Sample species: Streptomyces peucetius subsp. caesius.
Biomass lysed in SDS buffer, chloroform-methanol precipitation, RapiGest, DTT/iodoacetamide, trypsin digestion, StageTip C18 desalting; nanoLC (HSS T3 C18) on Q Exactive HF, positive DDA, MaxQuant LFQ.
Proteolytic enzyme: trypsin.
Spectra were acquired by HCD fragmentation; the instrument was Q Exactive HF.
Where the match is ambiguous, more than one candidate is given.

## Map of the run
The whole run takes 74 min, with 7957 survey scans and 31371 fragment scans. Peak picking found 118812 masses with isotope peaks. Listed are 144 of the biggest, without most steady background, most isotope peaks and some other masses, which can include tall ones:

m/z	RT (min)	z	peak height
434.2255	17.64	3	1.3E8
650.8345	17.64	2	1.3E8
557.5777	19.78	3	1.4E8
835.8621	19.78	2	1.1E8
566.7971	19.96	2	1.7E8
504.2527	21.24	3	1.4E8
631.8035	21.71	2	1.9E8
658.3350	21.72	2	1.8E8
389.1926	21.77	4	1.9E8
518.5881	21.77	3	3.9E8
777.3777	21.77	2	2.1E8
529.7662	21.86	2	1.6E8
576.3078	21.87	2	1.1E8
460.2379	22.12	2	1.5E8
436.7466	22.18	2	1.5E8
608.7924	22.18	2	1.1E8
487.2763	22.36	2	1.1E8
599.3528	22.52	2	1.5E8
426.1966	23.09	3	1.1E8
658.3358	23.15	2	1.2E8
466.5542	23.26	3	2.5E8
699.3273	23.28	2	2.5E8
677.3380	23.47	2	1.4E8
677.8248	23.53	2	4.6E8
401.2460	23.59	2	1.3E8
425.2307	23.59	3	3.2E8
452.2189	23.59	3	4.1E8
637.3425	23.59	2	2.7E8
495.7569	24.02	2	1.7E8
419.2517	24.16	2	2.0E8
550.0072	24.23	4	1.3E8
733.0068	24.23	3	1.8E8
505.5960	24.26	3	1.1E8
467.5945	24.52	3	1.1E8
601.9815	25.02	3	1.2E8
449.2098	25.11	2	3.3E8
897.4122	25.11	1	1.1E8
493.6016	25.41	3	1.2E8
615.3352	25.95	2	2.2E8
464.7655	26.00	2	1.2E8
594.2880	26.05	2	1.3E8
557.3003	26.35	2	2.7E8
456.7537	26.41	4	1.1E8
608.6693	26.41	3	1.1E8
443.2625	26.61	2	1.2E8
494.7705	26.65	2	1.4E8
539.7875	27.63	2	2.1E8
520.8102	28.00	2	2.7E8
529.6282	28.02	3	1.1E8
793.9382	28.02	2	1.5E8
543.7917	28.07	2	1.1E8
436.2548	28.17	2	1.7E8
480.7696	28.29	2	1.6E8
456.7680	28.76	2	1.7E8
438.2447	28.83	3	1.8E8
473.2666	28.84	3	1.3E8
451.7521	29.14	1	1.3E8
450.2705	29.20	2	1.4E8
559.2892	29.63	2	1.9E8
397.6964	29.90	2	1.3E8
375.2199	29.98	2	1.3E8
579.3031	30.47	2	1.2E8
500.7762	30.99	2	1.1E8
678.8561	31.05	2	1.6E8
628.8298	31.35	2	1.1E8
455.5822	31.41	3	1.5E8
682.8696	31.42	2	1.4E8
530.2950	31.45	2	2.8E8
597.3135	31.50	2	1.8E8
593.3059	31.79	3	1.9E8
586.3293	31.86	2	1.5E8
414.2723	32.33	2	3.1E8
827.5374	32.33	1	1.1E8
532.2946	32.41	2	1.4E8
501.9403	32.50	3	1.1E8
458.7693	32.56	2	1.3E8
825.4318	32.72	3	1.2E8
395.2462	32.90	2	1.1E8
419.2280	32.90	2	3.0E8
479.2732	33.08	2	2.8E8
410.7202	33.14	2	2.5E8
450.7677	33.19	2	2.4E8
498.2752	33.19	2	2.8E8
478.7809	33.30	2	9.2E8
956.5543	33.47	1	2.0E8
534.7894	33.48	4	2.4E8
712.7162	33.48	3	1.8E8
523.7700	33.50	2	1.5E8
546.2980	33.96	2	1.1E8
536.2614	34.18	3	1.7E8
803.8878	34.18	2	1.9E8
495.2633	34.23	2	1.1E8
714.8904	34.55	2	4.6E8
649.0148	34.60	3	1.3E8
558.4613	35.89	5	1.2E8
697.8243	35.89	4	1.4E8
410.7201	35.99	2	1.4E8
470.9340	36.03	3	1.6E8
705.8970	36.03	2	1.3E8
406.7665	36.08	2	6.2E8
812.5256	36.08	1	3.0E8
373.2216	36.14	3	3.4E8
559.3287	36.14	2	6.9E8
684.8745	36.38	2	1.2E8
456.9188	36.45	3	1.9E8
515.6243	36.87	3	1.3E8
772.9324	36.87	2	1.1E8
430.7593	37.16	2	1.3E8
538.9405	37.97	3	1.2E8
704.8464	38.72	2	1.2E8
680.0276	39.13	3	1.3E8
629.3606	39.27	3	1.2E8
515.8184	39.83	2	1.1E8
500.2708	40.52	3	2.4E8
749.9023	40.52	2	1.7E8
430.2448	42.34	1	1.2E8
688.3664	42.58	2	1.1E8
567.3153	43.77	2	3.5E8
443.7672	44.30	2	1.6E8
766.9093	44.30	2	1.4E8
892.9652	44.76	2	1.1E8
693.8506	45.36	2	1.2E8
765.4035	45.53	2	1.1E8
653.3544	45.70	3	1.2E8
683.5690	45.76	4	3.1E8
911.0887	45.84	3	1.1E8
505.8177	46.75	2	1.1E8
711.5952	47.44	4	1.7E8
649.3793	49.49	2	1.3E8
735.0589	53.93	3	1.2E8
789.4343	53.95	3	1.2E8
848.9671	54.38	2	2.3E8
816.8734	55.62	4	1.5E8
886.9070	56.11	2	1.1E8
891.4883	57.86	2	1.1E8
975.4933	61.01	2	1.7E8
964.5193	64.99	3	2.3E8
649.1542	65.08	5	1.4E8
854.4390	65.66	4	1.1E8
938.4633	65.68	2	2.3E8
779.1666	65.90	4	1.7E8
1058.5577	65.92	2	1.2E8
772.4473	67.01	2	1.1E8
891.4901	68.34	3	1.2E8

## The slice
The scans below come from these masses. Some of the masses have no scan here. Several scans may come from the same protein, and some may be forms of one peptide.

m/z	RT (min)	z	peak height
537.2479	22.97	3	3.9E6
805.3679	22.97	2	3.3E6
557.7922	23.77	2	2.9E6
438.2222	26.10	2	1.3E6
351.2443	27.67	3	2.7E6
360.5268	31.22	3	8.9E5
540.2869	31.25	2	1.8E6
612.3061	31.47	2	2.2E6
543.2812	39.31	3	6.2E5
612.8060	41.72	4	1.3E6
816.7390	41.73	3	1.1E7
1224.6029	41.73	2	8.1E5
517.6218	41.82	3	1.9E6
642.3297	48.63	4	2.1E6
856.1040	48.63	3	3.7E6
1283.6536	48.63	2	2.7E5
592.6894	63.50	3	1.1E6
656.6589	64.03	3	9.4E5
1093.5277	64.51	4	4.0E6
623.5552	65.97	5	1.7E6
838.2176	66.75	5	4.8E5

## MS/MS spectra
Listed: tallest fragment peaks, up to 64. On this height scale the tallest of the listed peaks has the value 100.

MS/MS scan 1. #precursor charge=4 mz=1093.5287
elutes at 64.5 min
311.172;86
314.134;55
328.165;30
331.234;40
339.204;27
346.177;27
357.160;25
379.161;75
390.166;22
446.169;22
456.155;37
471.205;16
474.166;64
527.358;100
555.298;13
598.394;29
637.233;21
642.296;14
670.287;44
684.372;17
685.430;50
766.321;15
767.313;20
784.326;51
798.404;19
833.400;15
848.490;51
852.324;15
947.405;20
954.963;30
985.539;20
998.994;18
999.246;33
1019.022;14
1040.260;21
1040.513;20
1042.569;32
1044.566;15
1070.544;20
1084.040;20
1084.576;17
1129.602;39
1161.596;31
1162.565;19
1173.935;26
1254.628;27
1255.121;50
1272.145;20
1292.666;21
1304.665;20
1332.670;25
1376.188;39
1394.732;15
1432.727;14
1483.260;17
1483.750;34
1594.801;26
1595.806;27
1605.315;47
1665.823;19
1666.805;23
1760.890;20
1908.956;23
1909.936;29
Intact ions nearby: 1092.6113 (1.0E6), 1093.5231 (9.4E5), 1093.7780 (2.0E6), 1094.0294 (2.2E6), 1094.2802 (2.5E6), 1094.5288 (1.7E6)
Fragment assignments: 311.17 (internal PVN), 314.13 (internal PES), 328.17 (internal PFT-H2O), 331.23 (y(3)), 339.20 (internal APVA), 346.18 (internal PFT), 357.16 (internal C(cam)PV), 379.16 (b(3)), 390.17 (internal YPE), 471.21 (internal C(cam)PVN), 474.17 (internal PESC(cam)), 527.36 (y(5)), 555.30 (internal PVNPF), 598.39 (y(6)), 670.29 (internal PESC(cam)PV), 685.43 (y(7)), 848.49 (y(8)), 852.32 (b(7)), 954.96 (y(18)²⁺), 985.54 (y(9)), 998.99 (y(37)⁴⁺), 999.25 (y(37)⁴⁺ 13C), 1019.02 (y(19)²⁺), 1042.57 (y(10)), 1070.54 (y(30)³⁺), 1129.60 (y(11)), 1161.60 (y(22)²⁺), 1173.94 (y(33)³⁺), 1254.63 (y(23)²⁺), 1255.12 (y(23)²⁺ 13C), 1292.67 (y(12)), 1376.19 (y(26)²⁺), 1432.73 (y(27)²⁺), 1483.26 (y(28)²⁺), 1483.75 (y(28)²⁺ 13C), 1594.80 (y(15)), 1595.81 (y(15) 13C), 1605.32 (y(30)²⁺), 1665.82 (y(16)), 1908.96 (y(18))
First choice: SQYPESC(cam)PVNPFTLGSVWGVEKGWASNTYSGHYSAPVALK (0.99)

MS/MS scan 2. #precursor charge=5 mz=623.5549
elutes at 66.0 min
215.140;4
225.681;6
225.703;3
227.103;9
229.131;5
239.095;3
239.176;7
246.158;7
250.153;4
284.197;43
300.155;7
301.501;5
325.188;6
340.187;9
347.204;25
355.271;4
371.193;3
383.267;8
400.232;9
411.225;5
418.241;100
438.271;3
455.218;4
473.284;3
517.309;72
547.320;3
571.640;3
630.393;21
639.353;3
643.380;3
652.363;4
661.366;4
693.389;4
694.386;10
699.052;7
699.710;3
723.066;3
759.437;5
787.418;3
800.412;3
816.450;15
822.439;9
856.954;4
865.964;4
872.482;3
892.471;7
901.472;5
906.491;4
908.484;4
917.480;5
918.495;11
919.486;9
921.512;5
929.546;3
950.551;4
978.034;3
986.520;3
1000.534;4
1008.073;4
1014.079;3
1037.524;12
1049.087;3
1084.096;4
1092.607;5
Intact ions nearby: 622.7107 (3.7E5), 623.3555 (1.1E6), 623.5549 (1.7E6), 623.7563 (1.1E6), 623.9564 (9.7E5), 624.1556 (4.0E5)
Fragment assignments: none made
First choice: none found

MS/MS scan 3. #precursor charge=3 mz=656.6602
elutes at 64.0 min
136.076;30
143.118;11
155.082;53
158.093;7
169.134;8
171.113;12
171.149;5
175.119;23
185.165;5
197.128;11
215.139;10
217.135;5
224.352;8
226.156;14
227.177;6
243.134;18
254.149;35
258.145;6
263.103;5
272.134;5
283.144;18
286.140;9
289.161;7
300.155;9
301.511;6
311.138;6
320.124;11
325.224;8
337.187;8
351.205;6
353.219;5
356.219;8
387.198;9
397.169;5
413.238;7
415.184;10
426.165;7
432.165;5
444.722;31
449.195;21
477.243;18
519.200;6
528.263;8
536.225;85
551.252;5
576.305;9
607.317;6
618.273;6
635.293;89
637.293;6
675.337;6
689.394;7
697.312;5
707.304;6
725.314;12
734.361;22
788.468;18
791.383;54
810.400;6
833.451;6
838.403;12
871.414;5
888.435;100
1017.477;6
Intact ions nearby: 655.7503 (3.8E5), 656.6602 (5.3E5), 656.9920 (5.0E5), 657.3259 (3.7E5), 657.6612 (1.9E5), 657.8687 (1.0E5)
Fragment assignments: 136.08 (imm(Y)), 143.12 (internal GL-CO), 155.08 (internal PG), 158.09 (y(1)-NH3), 171.11 (internal GL), 175.12 (y(1)), 215.14 (internal LE-CO), 227.18 (internal LL), 243.13 (internal LE), 254.15 (internal PGV), 263.10 (internal FD), 272.13 (y(2)-NH3), 283.14 (a(2)), 286.14 (internal DGL), 289.16 (y(2)), 300.16 (internal GLE), 311.14 (b(2)), 320.12 (internal FDG), 353.22 (internal PGVV), 356.22 (internal LEL), 413.24 (internal GLEL), 415.18 (internal DGLE), 426.17 (b(3)), 432.17 (y(3)-NH3), 444.72 (y(8)²⁺), 449.20 (y(3)), 519.20 (y(4)-NH3), 536.23 (y(4)), 635.29 (y(5)), 707.30 (b(6)-H2O), 725.31 (b(6)), 734.36 (y(6)), 791.38 (y(7)), 810.40 (a(7)), 838.40 (b(7)), 871.41 (y(8)-NH3), 888.44 (y(8)), 1017.48 (y(9))
First choice: YFDGLELLEPGVVSC(cam)NR (0.99)

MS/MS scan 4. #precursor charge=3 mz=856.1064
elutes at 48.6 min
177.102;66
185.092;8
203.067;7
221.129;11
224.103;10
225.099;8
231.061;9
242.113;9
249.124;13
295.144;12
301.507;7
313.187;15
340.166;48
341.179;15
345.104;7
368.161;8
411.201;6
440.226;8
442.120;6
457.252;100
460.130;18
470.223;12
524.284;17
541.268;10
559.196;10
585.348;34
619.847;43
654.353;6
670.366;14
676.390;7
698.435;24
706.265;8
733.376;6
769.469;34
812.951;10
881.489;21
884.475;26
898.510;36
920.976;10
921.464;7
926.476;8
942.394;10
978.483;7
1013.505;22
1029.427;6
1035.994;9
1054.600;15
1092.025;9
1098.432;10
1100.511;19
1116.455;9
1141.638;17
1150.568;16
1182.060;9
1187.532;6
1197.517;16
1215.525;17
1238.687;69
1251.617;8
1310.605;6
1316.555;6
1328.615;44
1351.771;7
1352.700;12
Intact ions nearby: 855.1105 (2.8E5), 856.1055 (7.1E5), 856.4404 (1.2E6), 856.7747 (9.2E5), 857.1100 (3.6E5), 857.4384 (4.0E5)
Fragment assignments: 185.09 (internal PS), 203.07 (a(2)), 224.10 (internal PSG-H2O), 225.10 (internal HS), 231.06 (b(2)), 242.11 (internal PSG), 345.10 (b(4)), 411.20 (internal VHSS), 440.23 (y(4)-NH3), 442.12 (b(5)-H2O), 457.25 (y(4)), 460.13 (b(5)), 470.22 (internal PSGVE), 559.20 (b(6)), 585.35 (y(5)), 619.85 (y(12)²⁺), 676.39 (y(13)²⁺), 698.44 (y(6)), 706.27 (b(7)), 769.47 (y(7)), 812.95 (y(16)²⁺), 881.49 (y(17)²⁺), 898.51 (y(8)), 942.39 (b(9)), 1029.43 (b(10)), 1054.60 (y(10)), 1116.46 (b(11)), 1141.64 (y(11)), 1187.53 (a(12)), 1197.52 (b(12)-H2O), 1215.53 (b(12)), 1238.69 (y(12)), 1310.61 (b(13)-H2O), 1328.62 (b(13)), 1351.77 (y(13))
First choice: DDGGDVFVHSSVLPSGVEALKPGQR (0.99)

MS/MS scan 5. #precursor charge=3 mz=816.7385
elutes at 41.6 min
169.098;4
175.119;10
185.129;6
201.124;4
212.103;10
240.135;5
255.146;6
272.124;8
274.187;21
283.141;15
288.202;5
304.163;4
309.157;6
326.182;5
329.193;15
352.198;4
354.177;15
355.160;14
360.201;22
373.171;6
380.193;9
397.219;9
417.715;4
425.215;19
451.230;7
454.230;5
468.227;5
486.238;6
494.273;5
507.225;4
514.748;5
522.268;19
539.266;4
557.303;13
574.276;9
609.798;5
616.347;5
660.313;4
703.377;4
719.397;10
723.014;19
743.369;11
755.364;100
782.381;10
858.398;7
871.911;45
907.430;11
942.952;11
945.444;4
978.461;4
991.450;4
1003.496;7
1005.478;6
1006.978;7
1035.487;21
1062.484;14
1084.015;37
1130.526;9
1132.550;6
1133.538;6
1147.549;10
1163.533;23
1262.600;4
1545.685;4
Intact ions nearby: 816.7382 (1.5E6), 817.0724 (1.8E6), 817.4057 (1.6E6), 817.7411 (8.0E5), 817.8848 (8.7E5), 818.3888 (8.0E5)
Fragment assignments: 175.12 (y(1)), 185.13 (b(2)), 212.10 (internal PGG), 240.14 (internal AAP), 283.14 (internal PGGA), 309.16 (internal PPGG), 329.19 (y(3)), 354.18 (internal PGGAA), 360.20 (y(6)²⁺), 380.19 (internal PPGGA), 417.72 (y(7)²⁺), 425.22 (internal PGGAAA), 451.23 (internal PPGGAA), 574.28 (y(10)²⁺), 609.80 (y(11)²⁺), 719.40 (y(6)), 723.01 (y(21)³⁺), 755.36 (y(22)³⁺), 871.91 (y(15)²⁺), 907.43 (y(16)²⁺), 942.95 (y(17)²⁺), 978.46 (y(18)²⁺), 1006.98 (y(19)²⁺), 1035.49 (y(20)²⁺), 1084.02 (y(21)²⁺), 1130.53 (y(10)-NH3), 1132.55 (y(22)²⁺), 1147.55 (y(10))
First choice: IAPPGGAAAPYYTAPSEDFSRPGR (0.99)

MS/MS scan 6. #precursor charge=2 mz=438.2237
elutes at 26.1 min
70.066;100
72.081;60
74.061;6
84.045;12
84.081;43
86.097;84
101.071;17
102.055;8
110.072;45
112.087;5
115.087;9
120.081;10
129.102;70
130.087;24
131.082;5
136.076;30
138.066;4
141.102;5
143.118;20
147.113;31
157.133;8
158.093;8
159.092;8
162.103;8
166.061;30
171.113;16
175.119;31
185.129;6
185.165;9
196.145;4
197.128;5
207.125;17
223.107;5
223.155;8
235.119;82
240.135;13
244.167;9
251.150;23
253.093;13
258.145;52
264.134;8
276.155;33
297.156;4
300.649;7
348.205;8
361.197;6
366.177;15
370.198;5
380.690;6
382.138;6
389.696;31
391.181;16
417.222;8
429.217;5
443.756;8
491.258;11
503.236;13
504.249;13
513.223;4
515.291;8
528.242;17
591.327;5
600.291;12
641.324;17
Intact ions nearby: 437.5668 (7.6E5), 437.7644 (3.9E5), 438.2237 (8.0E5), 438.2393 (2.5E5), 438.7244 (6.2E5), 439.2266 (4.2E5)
Fragment assignments: 70.07 (imm(P)), 84.05 (imm(E-H2O)), 84.08 (imm(K-NH3)), 86.10 (imm(L/I)), 102.06 (imm(E)), 110.07 (imm(H)), 129.10 (y(1)-H2O), 130.09 (y(1)-NH3), 147.11 (y(1)), 207.13 (a(2)), 223.16 (internal HL-CO), 235.12 (b(2)), 251.15 (internal HL), 253.09 (internal HD), 258.15 (y(2)-H2O), 276.16 (y(2)), 300.65 (b(5)²⁺), 348.21 (b(3)), 366.18 (internal LHD), 380.69 (y(6)-H2O²⁺), 382.14 (internal HDE), 389.70 (y(6)²⁺), 391.18 (y(3)), 429.22 (p-H2O²⁺), 503.24 (internal HLHD), 528.24 (y(4)), 600.29 (b(5)), 641.32 (y(5))
First choice: PHLHDEK (0.99)

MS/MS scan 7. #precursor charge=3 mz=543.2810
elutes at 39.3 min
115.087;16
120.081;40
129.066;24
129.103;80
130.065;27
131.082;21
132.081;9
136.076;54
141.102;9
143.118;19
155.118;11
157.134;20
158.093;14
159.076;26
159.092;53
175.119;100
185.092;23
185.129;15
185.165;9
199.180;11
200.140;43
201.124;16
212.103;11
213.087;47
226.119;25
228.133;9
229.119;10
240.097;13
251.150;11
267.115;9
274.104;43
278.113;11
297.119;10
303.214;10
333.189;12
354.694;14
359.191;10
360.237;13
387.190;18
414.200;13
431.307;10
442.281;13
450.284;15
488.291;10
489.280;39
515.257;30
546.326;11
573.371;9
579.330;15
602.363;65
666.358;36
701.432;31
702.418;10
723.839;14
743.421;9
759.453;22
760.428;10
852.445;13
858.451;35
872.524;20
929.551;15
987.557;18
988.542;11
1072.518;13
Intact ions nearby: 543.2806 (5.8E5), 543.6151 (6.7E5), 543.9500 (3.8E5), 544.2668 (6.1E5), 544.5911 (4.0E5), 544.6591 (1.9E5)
Fragment assignments: 120.08 (imm(F)), 136.08 (imm(Y)), 158.09 (y(1)-NH3), 159.09 (imm(W)), 175.12 (y(1)), 240.10 (b(2)-H2O), 297.12 (b(3)-H2O), 303.21 (y(2)), 450.28 (y(3)), 579.33 (y(4)), 666.36 (y(5)), 852.45 (y(6)), 1072.52 (y(8))
First choice: EQGLKGYWSEFKR (0.99)

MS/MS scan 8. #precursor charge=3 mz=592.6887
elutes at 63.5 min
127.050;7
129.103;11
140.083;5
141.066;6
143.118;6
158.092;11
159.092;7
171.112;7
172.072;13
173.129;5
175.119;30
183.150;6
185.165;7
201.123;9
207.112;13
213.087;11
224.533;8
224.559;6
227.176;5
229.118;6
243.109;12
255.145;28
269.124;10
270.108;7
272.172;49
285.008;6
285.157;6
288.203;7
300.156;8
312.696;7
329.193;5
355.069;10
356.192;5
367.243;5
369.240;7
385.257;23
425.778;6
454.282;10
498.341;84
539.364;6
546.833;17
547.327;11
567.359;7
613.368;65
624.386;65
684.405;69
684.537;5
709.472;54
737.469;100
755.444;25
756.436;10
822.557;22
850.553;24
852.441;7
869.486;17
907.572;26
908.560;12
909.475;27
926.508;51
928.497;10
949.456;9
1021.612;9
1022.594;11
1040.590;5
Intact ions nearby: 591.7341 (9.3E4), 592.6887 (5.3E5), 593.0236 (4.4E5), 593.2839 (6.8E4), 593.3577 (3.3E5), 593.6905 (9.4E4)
Fragment assignments: 143.12 (internal IG-CO), 158.09 (y(1)-NH3), 171.11 (internal IG), 172.07 (internal GN), 173.13 (internal LS-CO), 175.12 (y(1)), 201.12 (internal LS), 227.18 (internal LL), 229.12 (internal DL), 243.11 (internal GNA), 255.15 (y(2)-NH3), 272.17 (y(2)), 285.16 (internal LGN), 300.16 (internal ADL), 312.70 (b(6)²⁺), 356.19 (internal LGNA), 367.24 (b(3)), 369.24 (b(7)²⁺), 385.26 (y(3)), 425.78 (b(8)²⁺), 454.28 (b(4)), 498.34 (y(4)), 539.36 (a(5)), 546.83 (b(11)²⁺), 567.36 (b(5)), 613.37 (y(5)), 624.39 (b(6)), 684.41 (y(6)), 709.47 (a(7)), 737.47 (b(7)), 755.44 (y(7)), 822.56 (a(8)), 850.55 (b(8)), 869.49 (y(8)), 907.57 (b(9)), 909.48 (y(9)-NH3), 926.51 (y(9)), 1021.61 (b(10))
First choice: RPLSIGLLGNAADLLPR (0.99)

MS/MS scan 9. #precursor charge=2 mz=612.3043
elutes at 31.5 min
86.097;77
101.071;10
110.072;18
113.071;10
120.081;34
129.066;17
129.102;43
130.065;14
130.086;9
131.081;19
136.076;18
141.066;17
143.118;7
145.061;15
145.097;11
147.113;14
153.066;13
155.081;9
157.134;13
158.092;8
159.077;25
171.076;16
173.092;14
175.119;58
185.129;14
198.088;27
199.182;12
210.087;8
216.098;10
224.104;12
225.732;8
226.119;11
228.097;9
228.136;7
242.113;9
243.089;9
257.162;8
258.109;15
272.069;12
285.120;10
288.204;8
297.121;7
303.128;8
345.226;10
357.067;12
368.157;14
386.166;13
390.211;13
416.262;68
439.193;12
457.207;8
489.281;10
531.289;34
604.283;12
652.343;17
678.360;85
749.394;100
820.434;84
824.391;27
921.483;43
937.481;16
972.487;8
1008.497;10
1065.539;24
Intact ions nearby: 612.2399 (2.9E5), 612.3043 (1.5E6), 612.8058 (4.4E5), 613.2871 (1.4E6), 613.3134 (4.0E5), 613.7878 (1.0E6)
Fragment assignments: 120.08 (imm(F)), 131.08 (a(2)), 141.07 (b(2)-H2O), 145.06 (internal SG), 145.10 (internal TA-CO), 155.08 (internal TA-H2O), 158.09 (y(1)-NH3), 159.08 (b(2)), 173.09 (internal TA), 175.12 (y(1)), 198.09 (b(3)-H2O), 216.10 (b(3)), 257.16 (y(2)-NH3), 258.11 (internal DAA), 285.12 (b(4)-H2O), 303.13 (b(4)), 345.23 (y(3)), 386.17 (b(5)-H2O), 416.26 (y(4)), 457.21 (b(6)-H2O), 531.29 (y(5)), 678.36 (y(6)), 749.39 (y(7)), 820.43 (y(8)), 921.48 (y(9)), 1065.54 (y(11))
First choice: ASGSTAAFDAAVR (0.99)
Further peaks fit a co-eluting peptide: QC(cam)LGDYVTNR (2+), giving 390.21 (y(3)), 489.28 (y(4)), 652.34 (y(5)), 824.39 (y(7)), 937.48 (y(8))

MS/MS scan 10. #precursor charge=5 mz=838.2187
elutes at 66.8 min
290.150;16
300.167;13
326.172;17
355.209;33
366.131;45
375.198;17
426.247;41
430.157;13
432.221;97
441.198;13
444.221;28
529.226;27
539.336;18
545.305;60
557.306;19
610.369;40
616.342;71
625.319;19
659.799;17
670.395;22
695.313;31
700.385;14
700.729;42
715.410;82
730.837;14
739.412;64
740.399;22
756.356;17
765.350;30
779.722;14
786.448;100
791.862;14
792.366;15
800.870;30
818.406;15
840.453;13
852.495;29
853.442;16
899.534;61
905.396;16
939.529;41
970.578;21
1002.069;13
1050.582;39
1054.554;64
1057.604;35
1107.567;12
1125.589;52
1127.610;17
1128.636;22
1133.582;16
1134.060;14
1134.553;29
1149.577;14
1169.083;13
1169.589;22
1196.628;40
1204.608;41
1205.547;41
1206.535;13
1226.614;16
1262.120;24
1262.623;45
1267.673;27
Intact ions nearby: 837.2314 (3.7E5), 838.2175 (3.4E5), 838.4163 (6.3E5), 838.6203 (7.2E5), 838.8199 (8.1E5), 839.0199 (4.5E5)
Fragment assignments: 290.15 (internal AAF), 326.17 (internal PVE), 355.21 (y(3)), 366.13 (b(3)), 426.25 (y(4)), 441.20 (internal DPVE), 539.34 (y(5)), 557.31 (y(17)³⁺), 610.37 (y(6)), 625.32 (internal PVEVEA), 739.41 (y(7)), 852.50 (y(8)), 939.53 (y(9)), 1054.55 (y(10)), 1125.59 (y(11)), 1196.63 (y(12)), 1267.67 (y(13))
First choice: SYDPVEVEALKPEEIESMRDEALAAFAAADSLEALAHAK (0.90)

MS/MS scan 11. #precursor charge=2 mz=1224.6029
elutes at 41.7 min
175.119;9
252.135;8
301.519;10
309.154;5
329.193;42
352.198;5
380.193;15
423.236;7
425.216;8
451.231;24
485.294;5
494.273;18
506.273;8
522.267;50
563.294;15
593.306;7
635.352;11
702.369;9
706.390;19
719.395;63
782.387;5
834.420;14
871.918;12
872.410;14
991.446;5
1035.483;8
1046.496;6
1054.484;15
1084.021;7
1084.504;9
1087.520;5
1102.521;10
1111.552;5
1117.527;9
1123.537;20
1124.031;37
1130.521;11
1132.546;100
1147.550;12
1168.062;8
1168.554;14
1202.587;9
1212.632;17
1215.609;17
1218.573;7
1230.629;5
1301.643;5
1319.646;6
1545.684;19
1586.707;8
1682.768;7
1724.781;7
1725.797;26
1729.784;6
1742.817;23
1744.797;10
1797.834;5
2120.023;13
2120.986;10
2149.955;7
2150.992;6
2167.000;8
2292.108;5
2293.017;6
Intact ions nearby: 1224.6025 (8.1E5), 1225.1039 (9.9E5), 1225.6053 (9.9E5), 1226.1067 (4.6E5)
The same neutral mass as scan 5, at another charge and at about the same time. Shared peaks include that scan's y(1), y(3), y(6), y(10), y(15)²⁺, y(20)²⁺, y(21)²⁺ and y(22)²⁺.
Fragment assignments: 175.12 (y(1)), 252.14 (internal PPG), 309.15 (internal PPGG), 329.19 (y(3)), 380.19 (internal PPGGA), 425.22 (internal PGGAAA), 451.23 (internal PPGGAA), 485.29 (y(4)), 635.35 (b(8)), 702.37 (y(6)-NH3), 706.39 (b(9)), 719.40 (y(6)), 834.42 (y(7)), 871.92 (y(15)²⁺), 1035.48 (y(20)²⁺), 1084.02 (y(21)²⁺), 1111.55 (b(12)-H2O), 1123.54 (y(22)-H2O²⁺), 1124.03 (y(22)-NH3²⁺), 1130.52 (y(10)-NH3), 1132.55 (y(22)²⁺), 1147.55 (y(10)), 1168.06 (y(23)²⁺), 1168.55 (y(23)²⁺ 13C), 1215.61 (p-H2O²⁺), 1218.57 (y(11)), 1230.63 (b(13)), 1301.64 (b(14)), 1319.65 (y(12)), 1724.78 (y(15)-H2O), 1725.80 (y(15)-NH3), 1729.78 (b(18)), 1742.82 (y(15)), 2120.02 (b(21)), 2149.96 (y(21)-NH3), 2167.00 (y(21))
First choice: IAPPGGAAAPYYTAPSEDFSRPGR (0.99)

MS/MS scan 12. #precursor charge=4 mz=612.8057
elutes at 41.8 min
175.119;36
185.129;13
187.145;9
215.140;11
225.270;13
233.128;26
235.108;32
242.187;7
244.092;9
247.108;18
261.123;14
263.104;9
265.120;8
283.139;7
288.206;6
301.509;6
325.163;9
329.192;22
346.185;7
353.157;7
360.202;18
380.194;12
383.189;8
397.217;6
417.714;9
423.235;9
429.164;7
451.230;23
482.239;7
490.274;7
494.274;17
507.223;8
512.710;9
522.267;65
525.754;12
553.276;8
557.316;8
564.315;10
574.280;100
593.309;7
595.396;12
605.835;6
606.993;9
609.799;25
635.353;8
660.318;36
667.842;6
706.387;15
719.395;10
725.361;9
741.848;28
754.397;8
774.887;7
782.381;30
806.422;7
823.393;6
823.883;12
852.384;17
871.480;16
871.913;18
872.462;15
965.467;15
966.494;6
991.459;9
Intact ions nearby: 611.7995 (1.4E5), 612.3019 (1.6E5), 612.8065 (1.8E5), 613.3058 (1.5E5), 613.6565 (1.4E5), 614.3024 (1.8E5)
Same neutral mass as scan 5, in a different charge state and at about the same time. Recurring here: that scan's y(1), y(3), y(6), y(6)²⁺, y(7)²⁺, y(10)²⁺, y(11)²⁺ and y(15)²⁺.
Fragment assignments: 175.12 (y(1)), 185.13 (b(2)), 233.13 (internal PY-CO), 235.11 (internal FS), 247.11 (internal YT-H2O), 261.12 (internal PY), 263.10 (internal DF), 265.12 (internal YT), 283.14 (internal PGGA), 329.19 (y(3)), 360.20 (y(6)²⁺), 380.19 (internal PPGGA), 383.19 (y(10)³⁺), 417.71 (y(7)²⁺), 429.16 (internal PSED), 451.23 (internal PPGGAA), 482.24 (y(8)²⁺), 525.75 (y(9)²⁺), 564.32 (b(7)), 574.28 (y(10)²⁺), 609.80 (y(11)²⁺), 635.35 (b(8)), 660.32 (y(12)²⁺), 706.39 (b(9)), 719.40 (y(6)), 741.85 (y(13)²⁺), 823.39 (y(14)²⁺), 871.91 (y(15)²⁺)
First choice: IAPPGGAAAPYYTAPSEDFSRPGR (0.99)

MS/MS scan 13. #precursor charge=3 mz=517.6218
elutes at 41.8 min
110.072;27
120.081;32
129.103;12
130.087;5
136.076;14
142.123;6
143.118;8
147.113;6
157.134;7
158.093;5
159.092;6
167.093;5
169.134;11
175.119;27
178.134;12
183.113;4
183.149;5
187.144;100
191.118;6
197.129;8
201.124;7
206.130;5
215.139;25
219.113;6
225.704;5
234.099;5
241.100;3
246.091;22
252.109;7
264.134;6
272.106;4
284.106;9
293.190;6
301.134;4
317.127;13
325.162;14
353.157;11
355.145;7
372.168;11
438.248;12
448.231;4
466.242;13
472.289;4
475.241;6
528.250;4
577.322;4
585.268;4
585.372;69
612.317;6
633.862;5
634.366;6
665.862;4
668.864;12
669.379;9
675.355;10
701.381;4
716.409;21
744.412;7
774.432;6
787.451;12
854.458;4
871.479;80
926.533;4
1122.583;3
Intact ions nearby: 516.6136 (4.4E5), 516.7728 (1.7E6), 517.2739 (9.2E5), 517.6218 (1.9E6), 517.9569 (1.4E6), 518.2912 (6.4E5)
Fragment assignments: 110.07 (imm(H)), 158.09 (y(1)-NH3), 159.09 (imm(W)), 175.12 (y(1)), 183.11 (internal VT-H2O), 187.14 (a(2)), 197.13 (b(2)-H2O), 201.12 (internal VT), 215.14 (b(2)), 252.11 (internal GGH), 353.16 (internal TGGH), 475.24 (y(3)), 612.32 (y(11)²⁺), 668.86 (y(12)²⁺), 675.36 (y(5)), 774.43 (y(6)), 854.46 (y(7)-NH3), 871.48 (y(7)), 1122.58 (y(10))
First choice: TLLTGGHPVTVWNR (0.99)

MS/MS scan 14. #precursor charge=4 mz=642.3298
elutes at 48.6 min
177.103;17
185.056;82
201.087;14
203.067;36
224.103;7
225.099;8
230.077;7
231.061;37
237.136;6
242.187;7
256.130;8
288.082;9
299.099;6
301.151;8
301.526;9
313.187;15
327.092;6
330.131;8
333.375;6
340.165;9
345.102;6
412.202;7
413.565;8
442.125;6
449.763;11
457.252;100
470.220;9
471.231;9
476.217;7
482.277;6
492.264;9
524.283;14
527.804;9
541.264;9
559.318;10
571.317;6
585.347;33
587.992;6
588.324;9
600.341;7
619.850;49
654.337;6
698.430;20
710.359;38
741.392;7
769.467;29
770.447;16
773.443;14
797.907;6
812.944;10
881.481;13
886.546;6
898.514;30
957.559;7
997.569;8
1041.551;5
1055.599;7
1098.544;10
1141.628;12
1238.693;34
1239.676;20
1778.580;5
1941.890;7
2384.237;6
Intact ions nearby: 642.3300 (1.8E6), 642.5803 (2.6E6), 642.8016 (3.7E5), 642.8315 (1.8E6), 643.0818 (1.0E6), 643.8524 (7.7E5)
The same neutral mass as scan 4, in a different charge state and at about the same time. The peaks in common include scan 4's y(6), y(7), y(8), y(11), y(12), y(12)²⁺, y(16)²⁺ and y(17)²⁺.
Fragment assignments: 201.09 (internal EA), 203.07 (a(2)), 225.10 (internal HS), 230.08 (internal DGG), 231.06 (b(2)), 237.14 (internal VH), 242.19 (internal LK), 288.08 (b(3)), 327.09 (b(4)-H2O), 345.10 (b(4)), 413.57 (y(12)³⁺), 442.13 (b(5)-H2O), 449.76 (y(8)²⁺), 457.25 (y(4)), 471.23 (internal FVHS), 527.80 (y(10)²⁺), 541.26 (internal PSGVEA), 571.32 (y(11)²⁺), 585.35 (y(5)), 587.99 (y(17)³⁺), 588.32 (y(17)³⁺ 13C), 619.85 (y(12)²⁺), 698.43 (y(6)), 741.39 (y(21)³⁺), 769.47 (y(7)), 812.94 (y(16)²⁺), 881.48 (y(17)²⁺), 898.51 (y(8)), 997.57 (y(9)), 1141.63 (y(11)), 1238.69 (y(12))
First choice: DDGGDVFVHSSVLPSGVEALKPGQR (0.99)

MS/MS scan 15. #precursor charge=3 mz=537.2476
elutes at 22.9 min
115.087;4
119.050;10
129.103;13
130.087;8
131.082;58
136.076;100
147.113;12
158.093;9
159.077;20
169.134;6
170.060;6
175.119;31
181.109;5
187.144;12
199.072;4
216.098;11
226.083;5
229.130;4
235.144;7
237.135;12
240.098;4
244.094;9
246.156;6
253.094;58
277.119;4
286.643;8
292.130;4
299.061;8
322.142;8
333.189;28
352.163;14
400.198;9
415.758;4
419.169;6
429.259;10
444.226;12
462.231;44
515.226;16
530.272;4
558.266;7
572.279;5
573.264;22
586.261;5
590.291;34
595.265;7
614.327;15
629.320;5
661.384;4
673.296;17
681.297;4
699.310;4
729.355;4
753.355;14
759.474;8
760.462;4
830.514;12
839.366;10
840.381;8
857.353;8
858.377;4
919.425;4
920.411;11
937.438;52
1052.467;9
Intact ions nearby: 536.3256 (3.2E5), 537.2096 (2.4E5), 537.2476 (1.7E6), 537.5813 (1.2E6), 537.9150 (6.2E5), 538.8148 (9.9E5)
Fragment assignments: 131.08 (a(2)), 136.08 (imm(Y)), 158.09 (y(1)-NH3), 159.08 (b(2)), 175.12 (y(1)), 229.13 (y(2)-NH3), 237.14 (internal VH), 246.16 (y(2)), 253.09 (internal HD), 286.64 (y(5)-H2O²⁺), 292.13 (internal YQ), 322.14 (b(3)), 333.19 (y(3)), 352.16 (internal VHD), 400.20 (internal YVH), 444.23 (y(4)-H2O), 462.23 (y(4)), 515.23 (internal YVHD), 530.27 (a(5)), 558.27 (b(5)), 572.28 (y(5)-H2O), 573.26 (y(5)-NH3), 586.26 (y(10)-H2O²⁺), 590.29 (y(5)), 595.27 (y(10)²⁺), 673.30 (b(6)), 753.36 (y(6)), 839.37 (b(8)-H2O), 840.38 (y(7)), 919.43 (y(8)-H2O), 920.41 (y(8)-NH3), 937.44 (y(8)), 1052.47 (y(9))
First choice: SAYVHDPSYQESAR (0.99)

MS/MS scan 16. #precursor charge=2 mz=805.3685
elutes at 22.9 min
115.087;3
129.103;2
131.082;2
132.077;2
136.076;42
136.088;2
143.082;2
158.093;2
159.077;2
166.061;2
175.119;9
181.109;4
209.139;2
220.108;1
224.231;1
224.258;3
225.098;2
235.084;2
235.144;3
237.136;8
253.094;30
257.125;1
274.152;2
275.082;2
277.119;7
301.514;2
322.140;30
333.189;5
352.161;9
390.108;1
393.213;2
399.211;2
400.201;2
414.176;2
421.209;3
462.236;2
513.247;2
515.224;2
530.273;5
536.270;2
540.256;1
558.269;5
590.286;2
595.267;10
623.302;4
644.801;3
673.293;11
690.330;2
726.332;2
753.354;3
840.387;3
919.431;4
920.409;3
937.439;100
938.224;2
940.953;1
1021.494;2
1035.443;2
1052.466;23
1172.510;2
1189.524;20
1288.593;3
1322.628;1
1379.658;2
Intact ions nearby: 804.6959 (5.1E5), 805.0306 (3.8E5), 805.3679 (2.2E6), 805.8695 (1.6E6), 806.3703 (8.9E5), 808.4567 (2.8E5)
The same neutral mass as scan 15, in a different charge state and at about the same time. Shared peaks include that scan's y(3), y(4), y(5), y(6), y(7), y(8), y(9) and y(10)²⁺.
Fragment assignments: 131.08 (a(2)), 136.08 (imm(Y)), 158.09 (y(1)-NH3), 159.08 (b(2)), 175.12 (y(1)), 209.14 (internal VH-CO), 225.10 (internal HD-CO), 237.14 (internal VH), 253.09 (internal HD), 322.14 (b(3)), 333.19 (y(3)), 352.16 (internal VHD), 393.21 (a(4)), 400.20 (internal YVH), 421.21 (b(4)), 462.24 (y(4)), 515.22 (internal YVHD), 530.27 (a(5)), 540.26 (b(5)-H2O), 558.27 (b(5)), 590.29 (y(5)), 595.27 (y(10)²⁺), 644.80 (y(11)²⁺), 673.29 (b(6)), 726.33 (y(12)²⁺), 753.35 (y(6)), 840.39 (y(7)), 919.43 (y(8)-H2O), 920.41 (y(8)-NH3), 937.44 (y(8)), 1035.44 (y(9)-NH3), 1052.47 (y(9)), 1172.51 (y(10)-NH3), 1189.52 (y(10)), 1288.59 (y(11))
First choice: SAYVHDPSYQESAR (0.99)

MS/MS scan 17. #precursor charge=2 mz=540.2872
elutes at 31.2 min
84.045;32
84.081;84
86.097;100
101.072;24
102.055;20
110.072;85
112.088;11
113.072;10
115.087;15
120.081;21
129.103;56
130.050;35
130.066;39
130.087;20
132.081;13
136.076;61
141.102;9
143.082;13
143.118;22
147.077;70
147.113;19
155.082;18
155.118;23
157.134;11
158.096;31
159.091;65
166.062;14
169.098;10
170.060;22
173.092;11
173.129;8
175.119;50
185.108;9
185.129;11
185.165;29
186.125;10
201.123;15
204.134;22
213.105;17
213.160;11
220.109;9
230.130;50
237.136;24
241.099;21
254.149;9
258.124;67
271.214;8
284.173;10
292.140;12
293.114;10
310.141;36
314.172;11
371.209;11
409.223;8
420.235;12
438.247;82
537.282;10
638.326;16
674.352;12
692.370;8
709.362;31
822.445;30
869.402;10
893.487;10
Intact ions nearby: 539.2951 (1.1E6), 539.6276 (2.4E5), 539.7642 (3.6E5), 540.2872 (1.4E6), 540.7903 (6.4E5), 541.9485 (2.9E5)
Fragment assignments: 84.05 (imm(E-H2O)), 84.08 (imm(K-NH3)), 86.10 (imm(L/I)), 102.06 (imm(E)), 110.07 (imm(H)), 129.10 (y(1)-H2O), 130.09 (y(1)-NH3), 147.11 (y(1)), 159.09 (imm(W)), 230.13 (a(2)), 258.12 (b(2)), 284.17 (y(2)), 292.14 (internal PGH), 371.21 (b(3)), 420.24 (y(4)-H2O), 438.25 (y(4)), 638.33 (y(6)), 709.36 (y(7)), 822.45 (y(8)), 893.49 (y(9))
First choice: WALAAEPGHK (0.99)

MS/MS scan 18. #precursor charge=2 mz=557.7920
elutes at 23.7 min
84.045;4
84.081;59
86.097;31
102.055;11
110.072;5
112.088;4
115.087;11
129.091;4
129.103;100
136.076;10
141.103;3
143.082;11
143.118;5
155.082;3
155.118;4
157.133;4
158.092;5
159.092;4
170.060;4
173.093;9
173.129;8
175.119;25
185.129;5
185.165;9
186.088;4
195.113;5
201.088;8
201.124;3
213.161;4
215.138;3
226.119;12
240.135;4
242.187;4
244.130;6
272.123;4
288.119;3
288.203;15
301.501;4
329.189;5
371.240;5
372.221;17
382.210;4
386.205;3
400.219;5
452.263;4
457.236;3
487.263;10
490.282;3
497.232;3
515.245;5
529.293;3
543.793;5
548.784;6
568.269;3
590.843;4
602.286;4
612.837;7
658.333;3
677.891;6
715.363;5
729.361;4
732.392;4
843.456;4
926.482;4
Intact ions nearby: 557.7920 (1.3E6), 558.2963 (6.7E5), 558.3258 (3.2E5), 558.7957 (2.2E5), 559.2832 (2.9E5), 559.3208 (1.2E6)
Fragment assignments: none made
First choice: no confident match

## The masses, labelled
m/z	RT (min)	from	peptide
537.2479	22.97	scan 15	SAYVHDPSYQESAR
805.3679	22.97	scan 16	SAYVHDPSYQESAR
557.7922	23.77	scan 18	no label
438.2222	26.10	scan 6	PHLHDEK
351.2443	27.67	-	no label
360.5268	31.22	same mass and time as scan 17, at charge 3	WALAAEPGHK
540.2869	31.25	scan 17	WALAAEPGHK
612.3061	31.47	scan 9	ASGSTAAFDAAVR
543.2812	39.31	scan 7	EQGLKGYWSEFKR
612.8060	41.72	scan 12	IAPPGGAAAPYYTAPSEDFSRPGR
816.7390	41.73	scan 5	IAPPGGAAAPYYTAPSEDFSRPGR
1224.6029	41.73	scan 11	IAPPGGAAAPYYTAPSEDFSRPGR
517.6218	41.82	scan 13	TLLTGGHPVTVWNR
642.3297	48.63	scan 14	DDGGDVFVHSSVLPSGVEALKPGQR
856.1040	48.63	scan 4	DDGGDVFVHSSVLPSGVEALKPGQR
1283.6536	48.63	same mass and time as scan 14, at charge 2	DDGGDVFVHSSVLPSGVEALKPGQR
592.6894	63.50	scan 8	RPLSIGLLGNAADLLPR
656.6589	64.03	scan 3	YFDGLELLEPGVVSC(cam)NR
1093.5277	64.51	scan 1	SQYPESC(cam)PVNPFTLGSVWGVEKGWASNTYSGHYSAPVALK
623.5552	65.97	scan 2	no label
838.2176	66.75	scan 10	SYDPVEVEALKPEEIESMRDEALAAFAAADSLEALAHAK